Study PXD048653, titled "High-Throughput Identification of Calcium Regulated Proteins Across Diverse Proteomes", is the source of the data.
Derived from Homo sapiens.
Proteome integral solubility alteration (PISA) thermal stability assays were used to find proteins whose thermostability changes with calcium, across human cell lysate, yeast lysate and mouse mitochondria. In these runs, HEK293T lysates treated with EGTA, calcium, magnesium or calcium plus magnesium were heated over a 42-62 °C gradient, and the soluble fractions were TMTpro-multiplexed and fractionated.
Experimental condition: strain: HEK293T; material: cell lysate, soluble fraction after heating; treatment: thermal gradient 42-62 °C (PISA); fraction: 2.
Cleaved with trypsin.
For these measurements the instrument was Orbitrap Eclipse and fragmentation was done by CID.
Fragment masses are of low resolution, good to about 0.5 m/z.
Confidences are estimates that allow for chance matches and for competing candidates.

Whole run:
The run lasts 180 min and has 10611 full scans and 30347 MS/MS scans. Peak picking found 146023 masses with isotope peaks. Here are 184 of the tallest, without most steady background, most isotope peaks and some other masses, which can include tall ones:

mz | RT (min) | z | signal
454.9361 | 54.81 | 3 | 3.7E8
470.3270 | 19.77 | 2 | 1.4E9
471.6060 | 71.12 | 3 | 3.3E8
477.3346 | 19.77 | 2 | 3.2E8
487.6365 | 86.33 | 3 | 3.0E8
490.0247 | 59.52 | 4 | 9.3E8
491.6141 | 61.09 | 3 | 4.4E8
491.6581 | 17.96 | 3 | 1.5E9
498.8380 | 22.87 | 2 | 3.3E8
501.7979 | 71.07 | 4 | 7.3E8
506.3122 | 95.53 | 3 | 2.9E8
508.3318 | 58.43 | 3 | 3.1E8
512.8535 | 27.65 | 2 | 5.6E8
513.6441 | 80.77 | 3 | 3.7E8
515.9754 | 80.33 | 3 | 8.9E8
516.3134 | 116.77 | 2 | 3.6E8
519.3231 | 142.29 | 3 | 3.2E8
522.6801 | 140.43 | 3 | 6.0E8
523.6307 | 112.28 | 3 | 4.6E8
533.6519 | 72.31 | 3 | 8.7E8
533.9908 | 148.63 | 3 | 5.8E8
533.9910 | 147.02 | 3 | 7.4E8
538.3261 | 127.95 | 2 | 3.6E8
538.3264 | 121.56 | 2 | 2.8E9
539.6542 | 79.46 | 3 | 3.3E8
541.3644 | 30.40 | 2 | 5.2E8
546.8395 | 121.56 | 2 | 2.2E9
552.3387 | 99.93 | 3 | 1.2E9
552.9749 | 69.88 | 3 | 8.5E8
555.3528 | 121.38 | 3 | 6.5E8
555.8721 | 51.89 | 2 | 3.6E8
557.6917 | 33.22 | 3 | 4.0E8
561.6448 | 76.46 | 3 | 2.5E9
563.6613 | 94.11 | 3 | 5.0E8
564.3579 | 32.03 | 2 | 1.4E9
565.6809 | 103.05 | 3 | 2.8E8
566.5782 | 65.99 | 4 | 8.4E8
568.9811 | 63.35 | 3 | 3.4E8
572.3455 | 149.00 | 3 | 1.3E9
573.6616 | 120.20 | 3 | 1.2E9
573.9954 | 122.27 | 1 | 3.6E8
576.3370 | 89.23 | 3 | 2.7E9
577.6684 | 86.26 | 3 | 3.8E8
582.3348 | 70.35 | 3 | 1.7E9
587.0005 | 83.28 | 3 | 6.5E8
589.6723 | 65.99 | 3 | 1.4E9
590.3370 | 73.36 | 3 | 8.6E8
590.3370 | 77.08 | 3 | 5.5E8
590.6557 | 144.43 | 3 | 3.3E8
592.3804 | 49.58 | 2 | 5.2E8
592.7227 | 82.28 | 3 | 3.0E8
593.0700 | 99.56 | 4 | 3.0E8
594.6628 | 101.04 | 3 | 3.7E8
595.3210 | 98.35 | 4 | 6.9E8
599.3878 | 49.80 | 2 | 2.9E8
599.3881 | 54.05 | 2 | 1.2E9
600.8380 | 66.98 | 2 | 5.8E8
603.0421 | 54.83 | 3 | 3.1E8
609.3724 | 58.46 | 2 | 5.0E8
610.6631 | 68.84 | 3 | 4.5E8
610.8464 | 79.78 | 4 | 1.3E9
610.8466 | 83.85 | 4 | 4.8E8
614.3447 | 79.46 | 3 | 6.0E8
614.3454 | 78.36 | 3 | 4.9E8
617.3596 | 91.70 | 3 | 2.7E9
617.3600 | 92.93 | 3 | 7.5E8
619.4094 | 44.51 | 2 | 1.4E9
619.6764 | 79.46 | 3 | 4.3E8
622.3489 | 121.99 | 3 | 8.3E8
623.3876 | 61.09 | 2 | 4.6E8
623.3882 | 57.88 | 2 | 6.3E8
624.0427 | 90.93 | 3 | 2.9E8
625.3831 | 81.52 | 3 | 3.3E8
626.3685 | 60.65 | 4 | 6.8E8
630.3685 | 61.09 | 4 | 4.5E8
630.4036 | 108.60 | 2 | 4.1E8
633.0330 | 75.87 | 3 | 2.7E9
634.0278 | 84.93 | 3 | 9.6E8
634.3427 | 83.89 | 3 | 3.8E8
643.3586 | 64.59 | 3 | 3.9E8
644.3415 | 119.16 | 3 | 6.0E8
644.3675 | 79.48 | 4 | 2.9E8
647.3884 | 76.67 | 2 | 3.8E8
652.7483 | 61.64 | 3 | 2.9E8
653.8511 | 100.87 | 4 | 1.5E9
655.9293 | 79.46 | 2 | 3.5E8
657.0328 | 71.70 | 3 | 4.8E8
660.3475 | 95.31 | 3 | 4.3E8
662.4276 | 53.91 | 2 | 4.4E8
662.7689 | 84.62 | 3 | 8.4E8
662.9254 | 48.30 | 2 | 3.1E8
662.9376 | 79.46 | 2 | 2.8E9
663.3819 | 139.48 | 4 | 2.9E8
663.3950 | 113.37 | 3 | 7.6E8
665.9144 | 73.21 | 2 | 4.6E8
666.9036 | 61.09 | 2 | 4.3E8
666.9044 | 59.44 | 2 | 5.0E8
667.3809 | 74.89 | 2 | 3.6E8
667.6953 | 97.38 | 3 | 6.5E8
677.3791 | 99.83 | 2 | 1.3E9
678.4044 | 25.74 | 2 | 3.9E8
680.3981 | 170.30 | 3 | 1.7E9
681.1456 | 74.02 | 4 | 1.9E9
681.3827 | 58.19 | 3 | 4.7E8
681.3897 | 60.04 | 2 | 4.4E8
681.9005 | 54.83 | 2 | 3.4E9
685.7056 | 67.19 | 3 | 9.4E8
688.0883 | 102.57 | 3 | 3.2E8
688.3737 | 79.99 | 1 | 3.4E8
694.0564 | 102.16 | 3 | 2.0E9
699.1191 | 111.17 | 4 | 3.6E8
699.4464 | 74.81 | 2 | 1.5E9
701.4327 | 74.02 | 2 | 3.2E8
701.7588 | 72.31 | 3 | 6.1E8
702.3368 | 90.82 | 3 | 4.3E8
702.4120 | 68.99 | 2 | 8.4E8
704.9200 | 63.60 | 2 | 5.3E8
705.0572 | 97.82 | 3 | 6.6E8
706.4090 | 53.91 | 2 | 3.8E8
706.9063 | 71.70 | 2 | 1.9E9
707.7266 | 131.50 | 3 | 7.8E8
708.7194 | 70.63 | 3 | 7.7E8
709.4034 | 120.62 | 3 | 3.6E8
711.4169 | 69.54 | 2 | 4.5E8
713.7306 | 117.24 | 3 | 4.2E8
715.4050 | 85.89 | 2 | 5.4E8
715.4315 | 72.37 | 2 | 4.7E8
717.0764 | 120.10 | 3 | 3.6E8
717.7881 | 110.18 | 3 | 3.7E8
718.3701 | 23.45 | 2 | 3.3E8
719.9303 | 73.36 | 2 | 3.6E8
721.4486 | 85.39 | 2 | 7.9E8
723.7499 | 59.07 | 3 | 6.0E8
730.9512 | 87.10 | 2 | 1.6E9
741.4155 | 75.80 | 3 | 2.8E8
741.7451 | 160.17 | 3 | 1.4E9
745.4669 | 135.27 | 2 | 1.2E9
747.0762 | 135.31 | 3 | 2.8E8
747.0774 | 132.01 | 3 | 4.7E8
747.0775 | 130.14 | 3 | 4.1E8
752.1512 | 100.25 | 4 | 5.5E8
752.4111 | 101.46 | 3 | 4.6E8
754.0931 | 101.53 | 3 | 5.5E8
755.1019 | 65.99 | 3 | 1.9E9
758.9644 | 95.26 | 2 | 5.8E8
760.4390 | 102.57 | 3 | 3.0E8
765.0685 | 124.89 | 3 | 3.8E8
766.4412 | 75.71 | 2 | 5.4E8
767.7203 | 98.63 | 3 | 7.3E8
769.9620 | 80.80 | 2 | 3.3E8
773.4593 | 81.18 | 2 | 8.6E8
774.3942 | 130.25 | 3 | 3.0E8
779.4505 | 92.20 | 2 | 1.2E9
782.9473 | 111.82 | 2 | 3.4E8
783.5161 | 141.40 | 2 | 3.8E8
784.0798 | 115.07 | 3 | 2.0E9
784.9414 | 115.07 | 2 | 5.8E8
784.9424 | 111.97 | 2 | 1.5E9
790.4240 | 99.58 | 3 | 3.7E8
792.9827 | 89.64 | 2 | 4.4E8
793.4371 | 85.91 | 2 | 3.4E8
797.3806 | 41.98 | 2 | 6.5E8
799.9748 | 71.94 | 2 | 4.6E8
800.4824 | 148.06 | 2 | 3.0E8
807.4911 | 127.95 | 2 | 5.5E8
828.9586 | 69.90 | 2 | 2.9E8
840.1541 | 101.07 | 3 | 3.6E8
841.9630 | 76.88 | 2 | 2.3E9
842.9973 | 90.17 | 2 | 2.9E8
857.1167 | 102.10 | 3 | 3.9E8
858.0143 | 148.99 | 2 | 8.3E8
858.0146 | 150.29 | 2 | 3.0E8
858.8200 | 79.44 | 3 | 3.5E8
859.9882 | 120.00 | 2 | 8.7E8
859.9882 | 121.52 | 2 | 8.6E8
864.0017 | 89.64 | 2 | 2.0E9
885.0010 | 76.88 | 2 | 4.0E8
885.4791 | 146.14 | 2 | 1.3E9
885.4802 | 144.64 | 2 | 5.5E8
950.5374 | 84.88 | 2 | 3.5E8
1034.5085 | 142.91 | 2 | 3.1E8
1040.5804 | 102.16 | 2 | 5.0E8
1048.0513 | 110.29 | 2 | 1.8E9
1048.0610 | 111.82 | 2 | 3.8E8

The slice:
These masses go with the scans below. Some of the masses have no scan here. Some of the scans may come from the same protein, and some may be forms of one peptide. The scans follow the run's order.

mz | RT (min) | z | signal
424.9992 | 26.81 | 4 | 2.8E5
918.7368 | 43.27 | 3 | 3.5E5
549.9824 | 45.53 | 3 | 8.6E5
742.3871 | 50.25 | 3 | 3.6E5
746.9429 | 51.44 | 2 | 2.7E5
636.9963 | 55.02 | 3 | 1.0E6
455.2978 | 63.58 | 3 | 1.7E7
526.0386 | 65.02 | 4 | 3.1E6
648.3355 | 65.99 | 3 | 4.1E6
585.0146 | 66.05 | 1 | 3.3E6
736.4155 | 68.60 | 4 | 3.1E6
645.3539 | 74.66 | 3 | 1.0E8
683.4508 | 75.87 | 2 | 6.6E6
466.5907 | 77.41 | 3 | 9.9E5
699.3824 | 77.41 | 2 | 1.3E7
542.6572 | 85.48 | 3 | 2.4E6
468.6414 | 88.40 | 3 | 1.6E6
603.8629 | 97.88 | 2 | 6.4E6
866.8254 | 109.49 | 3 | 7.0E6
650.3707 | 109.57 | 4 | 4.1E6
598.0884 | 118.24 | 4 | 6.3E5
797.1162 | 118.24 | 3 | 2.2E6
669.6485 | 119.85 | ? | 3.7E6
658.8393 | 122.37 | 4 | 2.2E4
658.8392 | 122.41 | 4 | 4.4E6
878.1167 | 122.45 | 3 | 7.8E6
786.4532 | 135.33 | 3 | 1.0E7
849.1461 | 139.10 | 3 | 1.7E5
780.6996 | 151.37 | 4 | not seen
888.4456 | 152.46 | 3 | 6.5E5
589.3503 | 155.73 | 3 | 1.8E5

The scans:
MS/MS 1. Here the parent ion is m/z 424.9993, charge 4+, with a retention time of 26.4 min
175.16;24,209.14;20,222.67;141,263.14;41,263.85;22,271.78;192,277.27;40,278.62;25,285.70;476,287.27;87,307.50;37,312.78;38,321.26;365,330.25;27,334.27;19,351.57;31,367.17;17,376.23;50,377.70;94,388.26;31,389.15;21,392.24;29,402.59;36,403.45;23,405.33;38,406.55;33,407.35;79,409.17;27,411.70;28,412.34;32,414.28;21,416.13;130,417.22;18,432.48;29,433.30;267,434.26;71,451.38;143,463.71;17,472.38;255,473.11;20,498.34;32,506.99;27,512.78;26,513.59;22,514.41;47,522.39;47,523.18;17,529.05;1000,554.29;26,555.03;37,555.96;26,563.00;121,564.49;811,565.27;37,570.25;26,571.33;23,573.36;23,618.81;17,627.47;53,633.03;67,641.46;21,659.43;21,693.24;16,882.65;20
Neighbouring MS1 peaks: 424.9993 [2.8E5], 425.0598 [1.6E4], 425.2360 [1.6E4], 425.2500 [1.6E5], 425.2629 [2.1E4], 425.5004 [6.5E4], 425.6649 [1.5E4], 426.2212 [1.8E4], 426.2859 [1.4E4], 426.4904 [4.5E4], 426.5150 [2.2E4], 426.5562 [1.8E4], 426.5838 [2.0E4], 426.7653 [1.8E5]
Fragment assignments: 175.16 y1, 222.67 y3^2, 573.36 y4, 287.27 y4^2, 416.13 y6^2, 472.38 y7^2, 529.05 y8^2, 564.49 y9^2, 633.03 y10^2, 433.30 b1, 570.25 b2, 285.70 b2^2, 641.46 b3, 321.26 b3^2, 377.70 b4^2, 498.34 b6^2, 563.00 b7^2, 627.47 b8^2, 405.33 a1
Match: [+304.2071]-QHALLQEELRR
How sure: 99%
Protein: Rho guanine nucleotide exchange factor 2 (ARHGEF2, Q92974)

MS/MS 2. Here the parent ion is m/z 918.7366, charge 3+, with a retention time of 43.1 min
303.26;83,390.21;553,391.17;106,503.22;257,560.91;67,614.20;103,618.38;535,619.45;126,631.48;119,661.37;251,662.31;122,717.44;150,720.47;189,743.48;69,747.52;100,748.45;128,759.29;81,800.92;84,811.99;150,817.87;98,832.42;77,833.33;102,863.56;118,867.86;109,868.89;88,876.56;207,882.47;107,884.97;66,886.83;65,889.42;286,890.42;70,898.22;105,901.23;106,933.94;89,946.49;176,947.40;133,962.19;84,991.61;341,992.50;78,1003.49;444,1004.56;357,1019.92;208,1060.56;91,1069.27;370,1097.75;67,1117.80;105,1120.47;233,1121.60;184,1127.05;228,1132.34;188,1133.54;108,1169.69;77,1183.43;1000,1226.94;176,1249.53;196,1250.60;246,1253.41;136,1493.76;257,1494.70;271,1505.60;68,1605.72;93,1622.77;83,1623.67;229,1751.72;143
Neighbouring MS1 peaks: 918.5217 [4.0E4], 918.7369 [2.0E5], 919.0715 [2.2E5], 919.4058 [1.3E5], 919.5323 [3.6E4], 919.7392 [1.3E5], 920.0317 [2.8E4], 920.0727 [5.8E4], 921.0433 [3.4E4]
Fragment assignments: 303.26 y3, 390.21 y4, 503.22 y5, 618.38 y6, 717.44 y7, 832.42 y8, 889.42 y9, 1003.49 y11, 1132.34 y12, 631.48 y13^2, 1505.60 y15, 817.87 y16^2, 882.47 y17^2, 661.37 b3, 748.45 b4, 863.56 b5, 991.61 b6, 1120.47 b7, 560.91 b7^2, 1249.53 b8, 1493.76 b10, 747.52 b10^2, 1622.77 b11, 811.99 b11^2, 1751.72 b12, 876.56 b12^2, 962.19 b15^2, 1069.27 b17^2, 1183.43 b19^2, 1226.94 b20^2, 720.47 a4, 946.49 y10 or y18^2, 391.17 y4 iso1, 619.45 y6 iso1, 662.31 b3 iso1, 890.42 y9 iso1, 992.50 b6 iso1, 1004.56 y11 iso1, 1121.60 b7 iso1, 1494.70 b10 iso1
Match: [+304.2071]-PC[+57.0215]VSDQEEDEEEGGGDVDISAGR
How sure: 99%
Protein: Protein unc-119 homolog B (UNC119B, A6NIH7)

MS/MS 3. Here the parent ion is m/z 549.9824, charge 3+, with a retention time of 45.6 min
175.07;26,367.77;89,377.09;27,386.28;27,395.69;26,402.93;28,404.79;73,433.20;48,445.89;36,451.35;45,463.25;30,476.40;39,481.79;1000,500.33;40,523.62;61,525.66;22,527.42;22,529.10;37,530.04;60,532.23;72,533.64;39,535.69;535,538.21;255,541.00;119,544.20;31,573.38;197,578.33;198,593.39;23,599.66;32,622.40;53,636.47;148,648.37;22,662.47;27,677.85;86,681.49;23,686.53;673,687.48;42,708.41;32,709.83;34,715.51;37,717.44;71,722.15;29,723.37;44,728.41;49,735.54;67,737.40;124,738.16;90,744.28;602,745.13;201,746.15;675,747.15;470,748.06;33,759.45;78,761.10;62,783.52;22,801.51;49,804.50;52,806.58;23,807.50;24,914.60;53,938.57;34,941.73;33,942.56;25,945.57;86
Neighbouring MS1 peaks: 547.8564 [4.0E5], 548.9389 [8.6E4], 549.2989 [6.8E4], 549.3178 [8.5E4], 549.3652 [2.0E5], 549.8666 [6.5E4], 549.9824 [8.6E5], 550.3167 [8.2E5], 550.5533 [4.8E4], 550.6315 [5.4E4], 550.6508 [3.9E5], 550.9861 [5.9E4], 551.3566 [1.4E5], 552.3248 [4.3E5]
Fragment assignments: 175.07 y1, 476.40 y4, 573.38 y5, 686.53 y6, 801.51 y7, 914.60 y8, 535.69 y9^2, 593.39 y10^2, 463.25 b2, 578.33 b3, 367.77 b4^2, 481.79 b6^2, 538.21 b7^2, 636.47 b9^2, 737.40 b11^2, 717.44 b4-17, 945.57 b6-17, 677.85 b10-18^2, 687.48 y6 iso1
Match: [+304.2071]-GTDRLDLPVTTR
How sure: 99%
Protein: Rho guanine nucleotide exchange factor 2 (ARHGEF2, Q92974)

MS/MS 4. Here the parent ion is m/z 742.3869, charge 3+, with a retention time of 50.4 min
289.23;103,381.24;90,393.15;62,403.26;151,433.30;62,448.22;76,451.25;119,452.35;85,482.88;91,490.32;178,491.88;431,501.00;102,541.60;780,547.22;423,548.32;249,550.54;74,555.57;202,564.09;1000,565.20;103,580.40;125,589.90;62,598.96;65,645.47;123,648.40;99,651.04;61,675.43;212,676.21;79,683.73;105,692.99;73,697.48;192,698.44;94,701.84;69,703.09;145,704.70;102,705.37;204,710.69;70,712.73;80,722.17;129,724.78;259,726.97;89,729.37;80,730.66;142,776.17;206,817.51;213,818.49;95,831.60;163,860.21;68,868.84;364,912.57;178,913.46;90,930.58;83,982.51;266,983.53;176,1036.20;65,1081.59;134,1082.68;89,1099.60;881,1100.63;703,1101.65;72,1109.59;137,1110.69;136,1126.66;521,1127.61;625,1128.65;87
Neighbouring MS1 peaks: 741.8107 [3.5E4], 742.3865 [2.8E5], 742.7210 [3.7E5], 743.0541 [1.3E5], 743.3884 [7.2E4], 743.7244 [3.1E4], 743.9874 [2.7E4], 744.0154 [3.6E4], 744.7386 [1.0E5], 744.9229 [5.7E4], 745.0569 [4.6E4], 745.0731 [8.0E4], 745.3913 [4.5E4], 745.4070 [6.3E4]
Fragment assignments: 289.23 y2, 403.26 y3, 490.32 y4, 547.22 y5, 675.43 y6, 817.51 y8, 930.58 y9, 1126.66 y11, 564.09 y11^2, 433.30 b1, 697.48 b3, 1099.60 b7, 550.54 b7^2, 598.96 b8^2, 776.17 b12^2, 868.84 b14^2, 729.37 y7-17, 1109.59 y11-17, 982.51 b6-18, 1081.59 b7-18, 698.44 b3 iso1, 818.49 y8 iso1, 1082.68 b7-18 iso1, 1100.63 b7 iso1
Match: [+304.2071]-QTYSESVPVIAAQGSNNR
How sure: 99%
Protein: Centrosomal protein of 120 kDa (CEP120, Q8N960)

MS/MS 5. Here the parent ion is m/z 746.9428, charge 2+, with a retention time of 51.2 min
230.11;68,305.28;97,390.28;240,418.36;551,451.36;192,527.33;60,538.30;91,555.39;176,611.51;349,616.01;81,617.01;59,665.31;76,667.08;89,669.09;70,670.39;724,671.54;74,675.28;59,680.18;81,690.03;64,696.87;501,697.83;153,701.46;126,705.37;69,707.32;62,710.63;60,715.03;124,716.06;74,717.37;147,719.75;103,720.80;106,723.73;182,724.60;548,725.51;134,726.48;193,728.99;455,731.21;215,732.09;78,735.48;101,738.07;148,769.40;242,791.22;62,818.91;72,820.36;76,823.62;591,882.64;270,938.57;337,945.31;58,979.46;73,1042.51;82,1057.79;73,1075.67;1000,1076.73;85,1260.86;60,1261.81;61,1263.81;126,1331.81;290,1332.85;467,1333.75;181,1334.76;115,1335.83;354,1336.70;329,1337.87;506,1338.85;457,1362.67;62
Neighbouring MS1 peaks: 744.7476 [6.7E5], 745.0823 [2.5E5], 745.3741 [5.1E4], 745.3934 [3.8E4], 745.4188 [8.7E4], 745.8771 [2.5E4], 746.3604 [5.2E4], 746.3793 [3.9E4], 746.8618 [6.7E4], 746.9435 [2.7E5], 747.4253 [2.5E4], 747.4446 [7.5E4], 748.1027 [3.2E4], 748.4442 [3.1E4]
Fragment assignments: 451.36 y1, 611.51 y2, 724.60 y3, 823.62 y4, 938.57 y5, 1075.67 y6, 418.36 b1, 555.39 b2, 670.39 b3, 769.40 b4, 882.64 b5, 1042.51 b6, 390.28 a1, 527.33 a2, 538.30 y6^2 or b2-17, 738.07 parent-18^2, 671.54 b3 iso1, 725.51 y3 iso1, 1076.73 y6 iso1
Match: [+304.2071]-IHDVLC[+57.0215]K[+304.2071]
How sure: 99%
Protein: Leucine-rich PPR motif-containing protein, mitochondrial (LRPPRC, P42704)

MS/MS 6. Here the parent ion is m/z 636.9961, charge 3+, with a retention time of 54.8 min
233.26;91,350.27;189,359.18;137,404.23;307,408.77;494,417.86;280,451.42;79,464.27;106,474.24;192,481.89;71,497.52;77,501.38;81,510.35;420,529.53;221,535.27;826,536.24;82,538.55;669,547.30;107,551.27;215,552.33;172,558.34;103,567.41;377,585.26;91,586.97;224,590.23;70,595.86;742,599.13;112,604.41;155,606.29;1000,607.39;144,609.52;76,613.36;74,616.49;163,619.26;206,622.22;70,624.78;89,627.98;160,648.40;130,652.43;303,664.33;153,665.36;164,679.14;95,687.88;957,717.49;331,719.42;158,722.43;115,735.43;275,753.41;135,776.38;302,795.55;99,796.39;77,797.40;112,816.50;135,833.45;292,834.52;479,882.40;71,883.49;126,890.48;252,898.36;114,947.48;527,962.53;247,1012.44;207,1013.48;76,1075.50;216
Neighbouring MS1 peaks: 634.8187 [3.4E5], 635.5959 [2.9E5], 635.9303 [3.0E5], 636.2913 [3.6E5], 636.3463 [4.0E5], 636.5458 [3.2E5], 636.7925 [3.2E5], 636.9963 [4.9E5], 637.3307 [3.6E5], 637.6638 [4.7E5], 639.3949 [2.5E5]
Fragment assignments: 404.23 y3, 535.27 y4, 606.29 y5, 719.42 y6, 776.38 y7, 833.45 y8, 890.48 y9, 947.48 y10, 474.24 y10^2, 1075.50 y11, 538.55 y11^2, 547.30 b2, 648.40 b3, 735.43 b4, 834.52 b5, 962.53 b6, 481.89 b6^2, 510.35 b7^2, 567.41 b9^2, 595.86 b10^2, 652.43 b11^2, 687.88 b12^2, 753.41 b13^2, 622.22 y13-18^2, 816.50 b5-18, 558.34 b9-18^2, 586.97 b10-18^2, 679.14 b12-18^2, 536.24 y4 iso1, 607.39 y5 iso1
Match: [+304.2071]-LETSVQGGGGLAMNDR
How sure: 99%
Protein: Inner nuclear membrane protein Man1 (LEMD3, Q9Y2U8)

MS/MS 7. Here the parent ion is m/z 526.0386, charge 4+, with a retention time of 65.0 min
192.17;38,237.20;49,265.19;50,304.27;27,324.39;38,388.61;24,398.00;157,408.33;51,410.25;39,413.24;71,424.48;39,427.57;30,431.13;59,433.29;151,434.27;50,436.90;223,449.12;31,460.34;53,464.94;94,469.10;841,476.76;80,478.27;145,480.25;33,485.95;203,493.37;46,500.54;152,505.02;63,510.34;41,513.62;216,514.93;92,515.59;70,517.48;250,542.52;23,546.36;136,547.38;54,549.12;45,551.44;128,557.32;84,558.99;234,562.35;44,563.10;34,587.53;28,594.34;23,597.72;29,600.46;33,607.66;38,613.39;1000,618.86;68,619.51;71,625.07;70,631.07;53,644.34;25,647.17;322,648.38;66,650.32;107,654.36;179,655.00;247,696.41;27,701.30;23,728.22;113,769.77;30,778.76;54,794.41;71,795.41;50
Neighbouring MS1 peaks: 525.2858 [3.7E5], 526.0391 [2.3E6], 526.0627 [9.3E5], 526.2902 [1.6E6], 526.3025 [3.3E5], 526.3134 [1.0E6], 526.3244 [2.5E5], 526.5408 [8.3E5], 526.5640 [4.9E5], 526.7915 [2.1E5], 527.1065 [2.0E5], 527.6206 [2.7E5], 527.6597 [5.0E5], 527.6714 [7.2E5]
Fragment assignments: 304.27 y2, 546.36 y4, 647.17 y5, 794.41 y6, 398.00 y6^2, 654.36 b9^2, 436.90 b9^3, 728.22 b10^2, 485.95 b10^3, 557.32 b12^3, 433.29 y3 or y7^2
Match: NPHLNK[+304.2071]DLAFTLEER
How sure: 99%
Protein: NADP-dependent malic enzyme (ME1, P48163)

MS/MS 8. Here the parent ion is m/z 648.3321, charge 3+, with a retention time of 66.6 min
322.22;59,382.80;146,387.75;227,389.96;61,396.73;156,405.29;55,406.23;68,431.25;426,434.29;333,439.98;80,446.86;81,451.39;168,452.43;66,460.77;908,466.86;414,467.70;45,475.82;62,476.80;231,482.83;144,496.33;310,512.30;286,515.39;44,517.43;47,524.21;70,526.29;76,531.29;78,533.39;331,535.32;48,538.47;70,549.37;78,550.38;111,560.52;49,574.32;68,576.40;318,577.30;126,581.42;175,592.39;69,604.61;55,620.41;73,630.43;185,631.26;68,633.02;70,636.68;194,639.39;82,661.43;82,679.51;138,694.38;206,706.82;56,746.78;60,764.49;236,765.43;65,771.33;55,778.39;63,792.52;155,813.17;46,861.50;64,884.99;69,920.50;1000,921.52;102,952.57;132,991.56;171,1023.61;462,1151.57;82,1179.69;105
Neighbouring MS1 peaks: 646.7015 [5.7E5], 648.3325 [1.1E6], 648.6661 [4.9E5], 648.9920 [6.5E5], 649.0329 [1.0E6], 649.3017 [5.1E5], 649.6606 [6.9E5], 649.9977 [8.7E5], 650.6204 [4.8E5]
Fragment assignments: 531.29 y4, 694.38 y5, 920.50 y7, 460.77 y7^2, 991.56 y8, 496.33 y8^2, 1151.57 y9, 576.40 y9^2, 633.02 y10^2, 592.39 b3, 679.51 b4, 792.52 b5, 952.57 b6, 476.80 b6^2, 1023.61 b7, 512.30 b7^2, 706.82 b10^2, 884.99 b13^2, 574.32 b3-18, 661.43 b4-18, 764.49 a5, 921.52 y7 iso1
Match: [+304.2071]-SVTSLC[+57.0215]APEYENIR
How sure: 99%
Protein: FYVE, RhoGEF and PH domain-containing protein 6 (FGD6, Q6ZV73)

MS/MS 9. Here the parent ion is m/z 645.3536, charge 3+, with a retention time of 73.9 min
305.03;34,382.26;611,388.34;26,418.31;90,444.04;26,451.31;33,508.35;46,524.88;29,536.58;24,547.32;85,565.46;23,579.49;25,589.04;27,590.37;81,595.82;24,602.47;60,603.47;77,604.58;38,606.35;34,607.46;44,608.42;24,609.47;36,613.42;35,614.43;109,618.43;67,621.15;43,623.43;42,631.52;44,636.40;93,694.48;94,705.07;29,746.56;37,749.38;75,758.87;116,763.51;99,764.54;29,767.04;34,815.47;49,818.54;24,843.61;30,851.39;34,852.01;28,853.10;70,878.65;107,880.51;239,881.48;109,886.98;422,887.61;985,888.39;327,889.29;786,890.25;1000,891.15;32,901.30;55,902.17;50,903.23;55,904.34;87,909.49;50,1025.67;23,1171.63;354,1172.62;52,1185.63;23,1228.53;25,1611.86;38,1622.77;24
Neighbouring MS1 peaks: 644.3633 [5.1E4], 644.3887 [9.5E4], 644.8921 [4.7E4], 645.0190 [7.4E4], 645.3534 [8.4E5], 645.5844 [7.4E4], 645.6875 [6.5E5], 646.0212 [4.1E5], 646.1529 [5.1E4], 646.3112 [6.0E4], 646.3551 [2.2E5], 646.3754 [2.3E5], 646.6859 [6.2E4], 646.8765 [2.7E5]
Fragment assignments: 607.46 y2, 763.51 y4, 382.26 y4^2, 878.65 y5, 1025.67 y6, 1185.63 y7, 694.48 y9^2, 758.87 y10^2, 418.31 b1, 547.32 b2, 618.43 b3, 749.38 b4, 909.49 b5, 1171.63 b7, 1228.53 b8, 880.51 b10^2, 746.56 y4-17, 590.37 a3 or y2-17, 764.54 y4 iso1, 1172.62 b7 iso1
Match: [+304.2071]-LEAMC[+57.0215]FDGVK[+304.2071]R
How sure: 99%
Protein: Eukaryotic translation initiation factor 1A, X-chromosomal (EIF1AX, P47813)

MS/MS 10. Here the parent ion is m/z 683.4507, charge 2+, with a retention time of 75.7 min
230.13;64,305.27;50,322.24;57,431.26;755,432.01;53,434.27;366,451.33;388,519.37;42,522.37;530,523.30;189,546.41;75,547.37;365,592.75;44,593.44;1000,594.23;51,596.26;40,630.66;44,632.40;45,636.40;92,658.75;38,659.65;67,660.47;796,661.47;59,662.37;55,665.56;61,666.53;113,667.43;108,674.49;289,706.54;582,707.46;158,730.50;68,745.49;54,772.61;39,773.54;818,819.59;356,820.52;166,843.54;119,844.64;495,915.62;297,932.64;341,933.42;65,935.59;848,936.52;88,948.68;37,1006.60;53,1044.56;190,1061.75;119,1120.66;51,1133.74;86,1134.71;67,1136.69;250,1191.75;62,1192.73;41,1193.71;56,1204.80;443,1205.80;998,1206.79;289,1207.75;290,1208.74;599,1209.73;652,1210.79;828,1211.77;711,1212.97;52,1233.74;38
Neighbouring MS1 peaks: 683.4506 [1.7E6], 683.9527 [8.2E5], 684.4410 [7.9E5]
Fragment assignments: 451.33 y1, 522.37 y2, 593.44 y3, 706.54 y4, 819.59 y5, 932.64 y6, 434.27 b1, 547.37 b2, 660.47 b3, 773.54 b4, 844.64 b5, 915.62 b6, 519.37 a2, 632.40 a3, 745.49 a4, 674.49 parent-18^2, 523.30 y2 iso1, 661.47 b3 iso1, 707.46 y4 iso1, 820.52 y5 iso1
Match: [+304.2071]-ELLIAAK[+304.2071]
How sure: 50%
Other candidates: [+304.2071]-EILLAAK[+304.2071] (prob. 50%)
These differ only by I and L, which have the same mass.
Protein: Transformation/transcription domain-associated protein (TRRAP, Q9Y4A5) (or a close relative)

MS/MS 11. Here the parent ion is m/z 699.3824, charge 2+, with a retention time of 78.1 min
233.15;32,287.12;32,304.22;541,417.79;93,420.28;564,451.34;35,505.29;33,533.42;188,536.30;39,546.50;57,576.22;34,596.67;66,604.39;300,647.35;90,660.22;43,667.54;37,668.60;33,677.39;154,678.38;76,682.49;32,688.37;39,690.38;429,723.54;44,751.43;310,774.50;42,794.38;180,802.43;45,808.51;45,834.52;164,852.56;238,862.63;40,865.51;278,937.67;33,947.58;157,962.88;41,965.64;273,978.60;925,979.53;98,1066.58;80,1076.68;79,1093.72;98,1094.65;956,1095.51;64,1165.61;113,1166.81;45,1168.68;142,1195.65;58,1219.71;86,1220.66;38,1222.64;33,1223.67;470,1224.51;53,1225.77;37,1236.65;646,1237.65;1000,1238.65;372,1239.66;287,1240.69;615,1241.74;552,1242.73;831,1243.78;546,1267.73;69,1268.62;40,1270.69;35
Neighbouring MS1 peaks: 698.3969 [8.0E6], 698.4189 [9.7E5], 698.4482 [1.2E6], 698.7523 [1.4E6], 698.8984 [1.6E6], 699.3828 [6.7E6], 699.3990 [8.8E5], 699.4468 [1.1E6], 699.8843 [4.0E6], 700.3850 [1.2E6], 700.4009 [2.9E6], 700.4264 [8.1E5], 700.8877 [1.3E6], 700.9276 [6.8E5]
Against scan 7, the neutral mass is about 703.38 Da lighter. Recurring here: scan 7's y2, y5 and y6.
Fragment assignments: 304.22 y2, 647.35 y5, 794.38 y6, 865.51 y7, 978.60 y8, 420.28 b1, 533.42 b2, 604.39 b3, 751.43 b4, 852.56 b5, 965.64 b6, 1094.65 b7, 1223.67 b8, 287.12 y2-17, 834.52 b5-18, 947.58 b6-18, 1076.68 b7-18, 505.29 a2, 723.54 a4, 937.67 a6, 1066.58 a7, 1195.65 a8, 690.38 parent-18^2, 979.53 y8 iso1, 1095.51 b7 iso1, 1224.51 b8 iso1
Match: [+304.2071]-DLAFTLEER
How sure: 99%
Protein: NADP-dependent malic enzyme (ME1, P48163)

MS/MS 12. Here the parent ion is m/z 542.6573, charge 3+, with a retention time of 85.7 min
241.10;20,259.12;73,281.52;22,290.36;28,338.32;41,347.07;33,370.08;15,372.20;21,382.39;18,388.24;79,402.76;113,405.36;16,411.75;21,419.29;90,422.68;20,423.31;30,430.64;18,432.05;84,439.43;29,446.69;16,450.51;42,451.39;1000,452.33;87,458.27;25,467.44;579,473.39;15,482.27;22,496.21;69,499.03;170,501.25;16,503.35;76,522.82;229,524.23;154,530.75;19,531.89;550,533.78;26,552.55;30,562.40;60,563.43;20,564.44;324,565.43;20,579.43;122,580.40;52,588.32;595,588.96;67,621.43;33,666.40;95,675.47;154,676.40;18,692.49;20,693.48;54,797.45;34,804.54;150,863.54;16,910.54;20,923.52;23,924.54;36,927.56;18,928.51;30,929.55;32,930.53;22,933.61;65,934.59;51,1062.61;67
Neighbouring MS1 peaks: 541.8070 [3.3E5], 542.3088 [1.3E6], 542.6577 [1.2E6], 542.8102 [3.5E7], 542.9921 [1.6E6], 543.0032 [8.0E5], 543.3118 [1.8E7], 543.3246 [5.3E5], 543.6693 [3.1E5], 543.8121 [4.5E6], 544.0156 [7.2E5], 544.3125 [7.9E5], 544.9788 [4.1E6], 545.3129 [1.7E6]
Fragment assignments: 451.39 y1, 564.44 y2, 693.48 y3, 411.75 y4^2, 562.40 b3, 675.47 b4, 804.54 b5, 933.61 b6, 467.44 b6^2, 1062.61 b7, 531.89 b7^2, 588.32 b8^2, 458.27 b6-18^2, 522.82 b7-18^2, 579.43 b8-18^2, 402.76 b5^2 or y4-18^2, 452.33 y1 iso1, 563.43 b3 iso1, 565.43 y2 iso1, 676.40 b4 iso1
Match: [+304.2071]-ASVLEEELK[+304.2071]
How sure: 99%
Protein: FYVE, RhoGEF and PH domain-containing protein 6 (FGD6, Q6ZV73)

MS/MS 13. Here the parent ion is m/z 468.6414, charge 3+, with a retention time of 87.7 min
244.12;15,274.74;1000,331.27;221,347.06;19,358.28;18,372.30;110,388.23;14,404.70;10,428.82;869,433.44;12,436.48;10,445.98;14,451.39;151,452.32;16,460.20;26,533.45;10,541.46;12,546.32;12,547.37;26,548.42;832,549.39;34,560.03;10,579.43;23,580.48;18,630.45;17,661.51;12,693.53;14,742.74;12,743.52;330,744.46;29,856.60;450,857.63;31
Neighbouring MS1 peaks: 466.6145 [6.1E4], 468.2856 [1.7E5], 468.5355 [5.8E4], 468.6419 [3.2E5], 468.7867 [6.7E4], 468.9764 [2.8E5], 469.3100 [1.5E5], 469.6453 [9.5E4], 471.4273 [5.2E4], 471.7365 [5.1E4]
Fragment assignments: 451.39 y1, 548.42 y2, 274.74 y2^2, 331.27 y3^2, 743.52 b4, 372.30 b4^2, 856.60 b5, 428.82 b5^2, 452.32 y1 iso1, 549.39 y2 iso1, 744.46 b4 iso1, 857.63 b5 iso1
Match: [+304.2071]-IDPLLPK[+304.2071]
How sure: 99%
Protein: Large ribosomal subunit protein uL1m (MRPL1, Q9BYD6)

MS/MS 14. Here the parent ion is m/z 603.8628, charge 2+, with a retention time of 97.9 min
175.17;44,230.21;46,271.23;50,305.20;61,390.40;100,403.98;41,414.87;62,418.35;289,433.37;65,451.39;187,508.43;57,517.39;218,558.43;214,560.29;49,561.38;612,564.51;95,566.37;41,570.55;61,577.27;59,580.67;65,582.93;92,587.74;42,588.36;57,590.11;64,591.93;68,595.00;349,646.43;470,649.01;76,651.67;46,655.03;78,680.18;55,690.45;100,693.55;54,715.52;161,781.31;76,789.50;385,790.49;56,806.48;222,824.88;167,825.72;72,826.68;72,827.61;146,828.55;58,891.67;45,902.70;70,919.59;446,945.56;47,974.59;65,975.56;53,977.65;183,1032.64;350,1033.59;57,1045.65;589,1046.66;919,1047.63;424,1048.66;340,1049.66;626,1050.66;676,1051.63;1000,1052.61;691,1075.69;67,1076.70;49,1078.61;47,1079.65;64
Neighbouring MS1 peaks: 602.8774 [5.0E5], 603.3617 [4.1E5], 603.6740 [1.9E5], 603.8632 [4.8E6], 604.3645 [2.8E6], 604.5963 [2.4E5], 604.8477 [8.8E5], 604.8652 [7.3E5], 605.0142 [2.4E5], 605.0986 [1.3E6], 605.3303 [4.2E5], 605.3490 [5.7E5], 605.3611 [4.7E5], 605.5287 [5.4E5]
Fragment assignments: 175.17 y1, 561.38 y4, 690.45 y5, 789.50 y6, 418.35 b1, 517.39 b2, 646.43 b3, 806.48 b4, 919.59 b5, 1032.64 b6, 271.23 y2-17, 390.40 a1, 891.67 a5, 595.00 parent-18^2, 790.49 y6 iso1, 1033.59 b6 iso1
Match: [+304.2071]-LVEC[+57.0215]LLR
How sure: 99%
Protein: Antiviral innate immune response receptor RIG-I (RIGI, O95786)

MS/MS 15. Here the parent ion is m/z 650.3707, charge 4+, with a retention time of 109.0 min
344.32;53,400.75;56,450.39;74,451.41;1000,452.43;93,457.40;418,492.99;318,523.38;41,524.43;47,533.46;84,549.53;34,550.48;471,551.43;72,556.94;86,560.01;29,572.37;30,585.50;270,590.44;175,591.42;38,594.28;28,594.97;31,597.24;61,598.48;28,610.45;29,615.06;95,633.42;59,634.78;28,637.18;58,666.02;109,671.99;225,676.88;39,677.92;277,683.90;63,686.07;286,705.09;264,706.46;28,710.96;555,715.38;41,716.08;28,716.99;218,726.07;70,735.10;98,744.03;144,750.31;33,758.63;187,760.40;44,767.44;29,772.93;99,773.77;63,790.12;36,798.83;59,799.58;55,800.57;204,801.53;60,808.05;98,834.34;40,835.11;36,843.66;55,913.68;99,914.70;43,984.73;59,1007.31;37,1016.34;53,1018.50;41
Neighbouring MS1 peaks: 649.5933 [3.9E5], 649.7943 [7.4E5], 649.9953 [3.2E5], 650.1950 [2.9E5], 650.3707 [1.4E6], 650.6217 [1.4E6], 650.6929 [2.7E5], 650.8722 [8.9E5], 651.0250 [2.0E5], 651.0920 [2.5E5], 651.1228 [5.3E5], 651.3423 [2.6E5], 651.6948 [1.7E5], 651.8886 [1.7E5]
Fragment assignments: 451.41 y1, 550.48 y2, 615.06 y8^2, 744.03 y11^2, 808.05 y12^2, 843.66 y13^2, 590.44 b3, 800.57 b5, 913.68 b6, 457.40 b6^2, 984.73 b7, 492.99 b7^2, 556.94 b8^2, 585.50 b9^2, 686.07 b11^2, 735.10 y11-18^2, 758.63 b12-18^2, 533.46 y2-17 or y7^2, 452.43 y1 iso1, 551.43 y2 iso1, 591.42 b3 iso1, 801.53 b5 iso1, 914.70 b6 iso1
Match: [+304.2071]-VSVPLIAQGNSYPSETTVK[+304.2071]
How sure: 99%
Protein: Laminin subunit gamma-1 (LAMC1, P11047)

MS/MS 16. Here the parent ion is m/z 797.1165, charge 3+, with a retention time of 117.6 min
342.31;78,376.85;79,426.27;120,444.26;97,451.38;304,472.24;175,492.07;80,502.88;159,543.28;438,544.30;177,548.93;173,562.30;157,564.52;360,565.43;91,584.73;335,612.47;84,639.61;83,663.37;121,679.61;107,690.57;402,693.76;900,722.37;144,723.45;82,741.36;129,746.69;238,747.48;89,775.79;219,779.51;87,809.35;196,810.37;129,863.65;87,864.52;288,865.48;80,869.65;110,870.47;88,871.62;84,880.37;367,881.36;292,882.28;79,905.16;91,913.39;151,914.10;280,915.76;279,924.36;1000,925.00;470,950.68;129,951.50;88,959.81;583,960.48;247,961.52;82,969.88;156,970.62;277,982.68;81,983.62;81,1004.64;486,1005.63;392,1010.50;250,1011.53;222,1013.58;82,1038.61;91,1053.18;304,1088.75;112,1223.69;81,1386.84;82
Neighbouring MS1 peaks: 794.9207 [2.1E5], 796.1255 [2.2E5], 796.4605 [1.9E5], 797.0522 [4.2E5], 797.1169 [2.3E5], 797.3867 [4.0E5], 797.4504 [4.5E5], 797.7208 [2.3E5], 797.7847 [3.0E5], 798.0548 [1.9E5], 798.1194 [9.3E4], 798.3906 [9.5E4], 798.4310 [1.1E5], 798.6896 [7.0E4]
Fragment assignments: 451.38 y1, 564.52 y2, 663.37 y3, 1004.64 y6, 502.88 y6^2, 612.47 b3, 342.31 b4^2, 869.65 b6, 982.68 b7, 492.07 b7^2, 548.93 b8^2, 584.73 b9^2, 693.76 b10^2, 913.39 b14^2, 376.85 b5-18^2, 565.43 y2 iso1, 1005.63 y6 iso1
Match: [+304.2071]-GHIASVLNAW[+31.9898]PEDVIK[+304.2071]
How sure: 90%
Protein: NADP-dependent malic enzyme (ME1, P48163)

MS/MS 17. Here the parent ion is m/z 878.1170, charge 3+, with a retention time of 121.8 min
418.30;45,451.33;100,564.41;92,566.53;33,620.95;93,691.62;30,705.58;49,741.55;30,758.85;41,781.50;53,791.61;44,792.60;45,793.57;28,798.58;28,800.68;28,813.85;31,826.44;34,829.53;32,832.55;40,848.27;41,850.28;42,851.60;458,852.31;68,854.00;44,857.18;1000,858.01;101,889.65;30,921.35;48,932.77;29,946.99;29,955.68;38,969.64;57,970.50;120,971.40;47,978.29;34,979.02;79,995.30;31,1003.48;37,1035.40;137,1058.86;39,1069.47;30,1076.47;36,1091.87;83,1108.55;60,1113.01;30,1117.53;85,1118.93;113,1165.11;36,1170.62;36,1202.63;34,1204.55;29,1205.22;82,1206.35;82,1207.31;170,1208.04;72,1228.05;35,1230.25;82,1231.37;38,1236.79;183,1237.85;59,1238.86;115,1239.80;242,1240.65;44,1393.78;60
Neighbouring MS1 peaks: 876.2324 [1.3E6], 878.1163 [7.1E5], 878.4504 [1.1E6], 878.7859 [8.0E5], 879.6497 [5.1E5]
Fragment assignments: 451.33 y1, 564.41 y2, 791.61 y4, 1117.53 y6, 832.55 y10^2, 418.30 b1, 620.95 b7^2, 1035.40 b13^2, 1091.87 b14^2
Match: [+304.2071]-LFEC[+57.0215]DRDQM[+15.9949]YYNLLK[+304.2071]
How sure: 90%
Protein: Leucine-rich PPR motif-containing protein, mitochondrial (LRPPRC, P42704)

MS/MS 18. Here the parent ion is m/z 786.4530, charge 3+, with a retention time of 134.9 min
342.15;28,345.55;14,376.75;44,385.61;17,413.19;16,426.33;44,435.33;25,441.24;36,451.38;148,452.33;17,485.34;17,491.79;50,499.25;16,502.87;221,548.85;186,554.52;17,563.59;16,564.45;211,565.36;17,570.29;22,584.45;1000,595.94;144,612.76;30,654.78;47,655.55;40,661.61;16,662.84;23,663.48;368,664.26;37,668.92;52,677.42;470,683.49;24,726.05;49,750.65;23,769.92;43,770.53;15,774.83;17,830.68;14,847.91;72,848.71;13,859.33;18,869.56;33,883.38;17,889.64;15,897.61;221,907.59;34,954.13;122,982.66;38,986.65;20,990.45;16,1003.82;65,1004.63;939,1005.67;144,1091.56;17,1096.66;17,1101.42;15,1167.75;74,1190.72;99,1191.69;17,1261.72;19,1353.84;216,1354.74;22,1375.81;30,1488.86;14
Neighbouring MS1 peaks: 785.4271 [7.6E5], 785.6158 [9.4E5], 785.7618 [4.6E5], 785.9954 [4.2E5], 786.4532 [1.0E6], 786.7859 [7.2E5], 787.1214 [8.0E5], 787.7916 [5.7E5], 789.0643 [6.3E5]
Compared with scan 16, this peptide measures about 31.99 Da lighter. The peaks in common include that scan's b7, b7^2, b8^2, y1, y2, y3, y6 and y6^2. Shifted by that mass, divided by the ion's charge: scan 16's b10^2 to 677.42, b14^2 to 897.61.
Fragment assignments: 451.38 y1, 564.45 y2, 663.48 y3, 907.59 y5, 1004.63 y6, 502.87 y6^2, 1190.72 y7, 595.94 y7^2, 1261.72 y8, 1375.81 y9, 1488.86 y10, 683.49 b4, 770.53 b5, 869.56 b6, 435.33 b6^2, 982.66 b7, 491.79 b7^2, 1096.66 b8, 548.85 b8^2, 1167.75 b9, 1353.84 b10, 677.42 b10^2, 726.05 b11^2, 847.91 b13^2, 897.61 b14^2, 954.13 b15^2, 986.65 y6-18, 584.45 a3 or b9^2, 452.33 y1 iso1, 565.36 y2 iso1, 1005.67 y6 iso1, 1191.69 y7 iso1, 1354.74 b10 iso1
Match: [+304.2071]-GHIASVLNAWPEDVIK[+304.2071]
How sure: 99%
Protein: NADP-dependent malic enzyme (ME1, P48163)

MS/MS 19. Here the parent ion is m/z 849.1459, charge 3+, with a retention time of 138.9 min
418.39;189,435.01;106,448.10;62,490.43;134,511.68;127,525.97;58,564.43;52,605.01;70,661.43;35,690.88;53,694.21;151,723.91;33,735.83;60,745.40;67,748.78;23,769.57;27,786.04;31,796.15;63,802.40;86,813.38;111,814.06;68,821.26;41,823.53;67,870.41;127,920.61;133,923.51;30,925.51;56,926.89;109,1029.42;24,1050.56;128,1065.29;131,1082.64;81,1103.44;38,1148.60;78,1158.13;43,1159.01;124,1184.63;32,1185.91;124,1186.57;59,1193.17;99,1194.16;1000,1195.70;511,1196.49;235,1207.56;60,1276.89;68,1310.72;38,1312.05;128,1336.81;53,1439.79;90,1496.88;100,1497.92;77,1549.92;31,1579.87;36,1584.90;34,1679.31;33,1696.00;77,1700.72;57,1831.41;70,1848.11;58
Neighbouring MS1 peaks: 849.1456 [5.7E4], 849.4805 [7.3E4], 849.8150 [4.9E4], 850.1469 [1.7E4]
Fragment assignments: 448.10 y4, 694.21 y6, 920.61 y8, 1310.72 y11, 1696.00 y15, 418.39 b1, 490.43 b3^2, 1050.56 b4, 1496.88 b8, 813.38 b9^2, 870.41 b10^2, 926.89 b11^2, 1185.91 b16^2, 1497.92 b8 iso1
Match: [+304.2071]-IK[+304.2071]EAGQNFEIIFVSADR
How sure: 99%
Protein: Nucleoredoxin (NXN, Q6DKJ4)

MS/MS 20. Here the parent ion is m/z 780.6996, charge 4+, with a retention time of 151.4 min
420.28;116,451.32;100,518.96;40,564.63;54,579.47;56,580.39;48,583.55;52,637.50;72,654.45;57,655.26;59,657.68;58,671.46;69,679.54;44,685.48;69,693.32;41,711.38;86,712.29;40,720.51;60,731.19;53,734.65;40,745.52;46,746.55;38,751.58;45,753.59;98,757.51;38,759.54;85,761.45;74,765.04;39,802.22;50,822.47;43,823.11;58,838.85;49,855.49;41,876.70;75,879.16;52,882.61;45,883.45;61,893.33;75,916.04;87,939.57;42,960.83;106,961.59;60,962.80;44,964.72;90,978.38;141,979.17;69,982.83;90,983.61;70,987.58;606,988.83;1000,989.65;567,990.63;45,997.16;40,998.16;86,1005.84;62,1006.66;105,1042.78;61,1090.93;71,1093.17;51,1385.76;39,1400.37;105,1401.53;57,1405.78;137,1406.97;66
Fragment assignments: 654.45 y6, 987.58 y8, 978.38 y16^2, 1042.78 y17^2, 982.83 b20^3, 822.47 y7-18
Match: [+304.2071]-AVK[+304.2071]EEGFPIRPHYFWPLLVGR
How sure: 99%
Protein: Leucine-rich PPR motif-containing protein, mitochondrial (LRPPRC, P42704)

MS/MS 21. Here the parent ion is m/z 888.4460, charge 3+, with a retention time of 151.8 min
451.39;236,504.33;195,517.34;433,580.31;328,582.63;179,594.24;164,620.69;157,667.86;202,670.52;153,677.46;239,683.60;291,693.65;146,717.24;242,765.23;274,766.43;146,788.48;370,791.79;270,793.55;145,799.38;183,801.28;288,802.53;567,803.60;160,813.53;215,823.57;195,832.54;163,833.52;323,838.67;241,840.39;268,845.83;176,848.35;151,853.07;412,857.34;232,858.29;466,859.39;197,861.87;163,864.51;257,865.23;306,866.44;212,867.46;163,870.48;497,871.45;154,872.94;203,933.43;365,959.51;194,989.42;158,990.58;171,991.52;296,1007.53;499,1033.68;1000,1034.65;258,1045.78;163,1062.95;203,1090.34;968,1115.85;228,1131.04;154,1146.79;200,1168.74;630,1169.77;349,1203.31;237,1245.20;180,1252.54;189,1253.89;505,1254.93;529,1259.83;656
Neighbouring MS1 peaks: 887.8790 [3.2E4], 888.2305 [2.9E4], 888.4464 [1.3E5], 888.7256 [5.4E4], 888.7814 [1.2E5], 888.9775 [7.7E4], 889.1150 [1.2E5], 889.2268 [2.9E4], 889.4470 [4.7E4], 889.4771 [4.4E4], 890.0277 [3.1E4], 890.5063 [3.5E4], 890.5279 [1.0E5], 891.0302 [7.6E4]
Fragment assignments: 1007.53 y8, 504.33 y8^2, 853.07 y14^2, 959.51 b5, 1090.34 b6, 1245.20 b18^2, 989.42 y8-18
Match: [+304.2071]-QYFSEMPWLAVPYTDEARR
How sure: 90%
Protein: Nucleoredoxin (NXN, Q6DKJ4)

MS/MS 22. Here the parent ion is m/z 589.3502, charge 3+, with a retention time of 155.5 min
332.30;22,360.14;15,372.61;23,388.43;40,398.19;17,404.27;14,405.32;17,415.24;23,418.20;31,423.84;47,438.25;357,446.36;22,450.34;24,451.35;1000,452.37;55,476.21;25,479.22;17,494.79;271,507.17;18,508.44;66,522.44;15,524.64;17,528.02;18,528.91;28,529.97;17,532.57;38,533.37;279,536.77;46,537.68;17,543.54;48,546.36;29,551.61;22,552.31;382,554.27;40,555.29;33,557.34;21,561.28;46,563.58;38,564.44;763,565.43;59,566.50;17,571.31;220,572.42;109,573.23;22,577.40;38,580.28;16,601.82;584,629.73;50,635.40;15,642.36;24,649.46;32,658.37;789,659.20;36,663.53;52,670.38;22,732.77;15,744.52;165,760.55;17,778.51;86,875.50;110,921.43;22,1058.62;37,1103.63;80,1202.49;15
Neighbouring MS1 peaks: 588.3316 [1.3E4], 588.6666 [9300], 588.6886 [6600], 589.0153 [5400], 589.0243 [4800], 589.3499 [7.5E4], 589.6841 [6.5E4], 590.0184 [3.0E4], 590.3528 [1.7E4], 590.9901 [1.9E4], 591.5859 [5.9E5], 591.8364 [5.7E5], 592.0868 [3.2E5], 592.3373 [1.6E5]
Fragment assignments: 451.35 y1, 564.44 y2, 663.53 y3, 332.30 y3^2, 778.51 y4, 446.36 y5^2, 533.37 b2, 744.52 b4, 875.50 b5, 438.25 b5^2, 494.79 b6^2, 1103.63 b7, 552.31 b7^2, 601.82 b8^2, 658.37 b9^2, 649.46 b9-18^2, 452.37 y1 iso1, 565.43 y2 iso1
Match: [+304.2071]-DIPNMLDVLK[+304.2071]
How sure: 99%
Protein: Mitochondrial fission regulator 2 (MTFR2, Q6P444)

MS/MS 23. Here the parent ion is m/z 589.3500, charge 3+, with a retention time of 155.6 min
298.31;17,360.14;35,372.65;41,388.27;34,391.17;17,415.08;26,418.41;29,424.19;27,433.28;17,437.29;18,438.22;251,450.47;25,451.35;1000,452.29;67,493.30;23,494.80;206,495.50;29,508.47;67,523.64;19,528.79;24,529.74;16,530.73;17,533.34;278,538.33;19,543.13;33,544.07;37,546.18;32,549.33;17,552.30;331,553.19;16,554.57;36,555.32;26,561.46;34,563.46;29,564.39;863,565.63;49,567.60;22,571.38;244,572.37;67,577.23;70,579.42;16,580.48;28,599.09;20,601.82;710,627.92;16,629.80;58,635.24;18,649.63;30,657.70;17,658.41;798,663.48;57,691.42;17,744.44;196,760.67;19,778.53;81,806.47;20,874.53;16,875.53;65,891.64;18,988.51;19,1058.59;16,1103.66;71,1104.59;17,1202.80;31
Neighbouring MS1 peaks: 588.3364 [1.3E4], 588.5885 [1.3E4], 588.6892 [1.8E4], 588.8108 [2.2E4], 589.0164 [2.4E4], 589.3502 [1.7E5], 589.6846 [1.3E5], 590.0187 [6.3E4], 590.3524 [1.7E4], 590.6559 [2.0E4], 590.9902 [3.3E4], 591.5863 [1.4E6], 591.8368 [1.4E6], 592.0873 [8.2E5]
The same precursor as scan 22 and at about the same time. Shared peaks include scan 22's b7, b7^2, b8^2, b9^2, y1, y2, y3 and y4.
Fragment assignments: 451.35 y1, 564.39 y2, 663.48 y3, 778.53 y4, 891.64 y5, 533.34 b2, 744.44 b4, 875.53 b5, 438.22 b5^2, 494.80 b6^2, 1103.66 b7, 552.30 b7^2, 1202.80 b8, 601.82 b8^2, 658.41 b9^2, 452.29 y1 iso1, 1104.59 b7 iso1
Match: [+304.2071]-DIPNMLDVLK[+304.2071]
How sure: 99%
Protein: Mitochondrial fission regulator 2 (MTFR2, Q6P444)

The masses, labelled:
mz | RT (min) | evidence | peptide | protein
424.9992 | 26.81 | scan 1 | [+304.2071]-QHALLQEELRR | ARHGEF2
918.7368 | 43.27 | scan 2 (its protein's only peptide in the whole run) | [+304.2071]-PC[+57.0215]VSDQEEDEEEGGGDVDISAGR | UNC119B (rests on one peptide)
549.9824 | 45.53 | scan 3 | [+304.2071]-GTDRLDLPVTTR | ARHGEF2
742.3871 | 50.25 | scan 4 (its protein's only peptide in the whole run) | [+304.2071]-QTYSESVPVIAAQGSNNR | CEP120 (rests on one peptide)
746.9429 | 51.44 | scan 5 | [+304.2071]-IHDVLC[+57.0215]K[+304.2071] | LRPPRC
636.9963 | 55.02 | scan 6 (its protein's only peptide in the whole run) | [+304.2071]-LETSVQGGGGLAMNDR | LEMD3 (rests on one peptide)
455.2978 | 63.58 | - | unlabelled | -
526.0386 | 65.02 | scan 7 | NPHLNK[+304.2071]DLAFTLEER | ME1
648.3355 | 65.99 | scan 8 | [+304.2071]-SVTSLC[+57.0215]APEYENIR | FGD6
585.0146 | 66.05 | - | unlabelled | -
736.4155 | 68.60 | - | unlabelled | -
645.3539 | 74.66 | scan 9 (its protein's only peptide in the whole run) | [+304.2071]-LEAMC[+57.0215]FDGVK[+304.2071]R | EIF1AX (rests on one peptide)
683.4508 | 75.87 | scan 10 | [+304.2071]-ELLIAAK[+304.2071] (I or L uncertain) | TRRAP (or a close relative)
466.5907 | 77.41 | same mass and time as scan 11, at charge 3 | [+304.2071]-DLAFTLEER | ME1
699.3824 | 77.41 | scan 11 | [+304.2071]-DLAFTLEER | ME1
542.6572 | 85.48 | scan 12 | [+304.2071]-ASVLEEELK[+304.2071] | FGD6
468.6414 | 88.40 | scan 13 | [+304.2071]-IDPLLPK[+304.2071] | MRPL1
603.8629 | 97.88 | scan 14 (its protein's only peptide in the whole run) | [+304.2071]-LVEC[+57.0215]LLR | RIGI (rests on one peptide)
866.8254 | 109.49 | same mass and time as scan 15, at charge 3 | [+304.2071]-VSVPLIAQGNSYPSETTVK[+304.2071] | LAMC1
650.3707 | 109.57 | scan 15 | [+304.2071]-VSVPLIAQGNSYPSETTVK[+304.2071] | LAMC1
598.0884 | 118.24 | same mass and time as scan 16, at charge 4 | [+304.2071]-GHIASVLNAW[+31.9898]PEDVIK[+304.2071] | ME1
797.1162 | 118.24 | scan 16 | [+304.2071]-GHIASVLNAW[+31.9898]PEDVIK[+304.2071] | ME1
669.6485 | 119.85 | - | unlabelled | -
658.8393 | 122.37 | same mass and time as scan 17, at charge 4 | [+304.2071]-LFEC[+57.0215]DRDQM[+15.9949]YYNLLK[+304.2071] | LRPPRC
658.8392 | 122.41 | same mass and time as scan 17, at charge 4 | [+304.2071]-LFEC[+57.0215]DRDQM[+15.9949]YYNLLK[+304.2071] | LRPPRC
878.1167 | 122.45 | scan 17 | [+304.2071]-LFEC[+57.0215]DRDQM[+15.9949]YYNLLK[+304.2071] | LRPPRC
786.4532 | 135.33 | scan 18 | [+304.2071]-GHIASVLNAWPEDVIK[+304.2071] | ME1
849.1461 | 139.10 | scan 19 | [+304.2071]-IK[+304.2071]EAGQNFEIIFVSADR | NXN
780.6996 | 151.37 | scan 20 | [+304.2071]-AVK[+304.2071]EEGFPIRPHYFWPLLVGR | LRPPRC
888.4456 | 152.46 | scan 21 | [+304.2071]-QYFSEMPWLAVPYTDEARR | NXN
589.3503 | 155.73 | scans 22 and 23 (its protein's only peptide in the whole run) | [+304.2071]-DIPNMLDVLK[+304.2071] | MTFR2 (rests on one peptide)

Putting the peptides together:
- Scans 1 and 3: 2 peptides of Rho guanine nucleotide exchange factor 2 (ARHGEF2, Q92974). These scans cover residues 810-820 and 905-916 of its 986 residues.
- Scans 5, 17 and 20: 3 peptides of Leucine-rich PPR motif-containing protein, mitochondrial (LRPPRC, P42704). These scans cover residues 429-449, 858-864 and 949-963 of its 1394 residues.
- Scans 7, 11, 16 and 18: 3 peptides of NADP-dependent malic enzyme (ME1, P48163). These scans cover residues 21-35 and 131-146 of its 572 residues.
- Scans 8 and 12: 2 peptides of FYVE, RhoGEF and PH domain-containing protein 6 (FGD6, Q6ZV73). These scans cover residues 176-184 and 739-752 of its 1430 residues.
- Scans 19 and 21: 2 peptides of Nucleoredoxin (NXN, Q6DKJ4). These scans cover residues 222-238 and 245-263 of its 435 residues.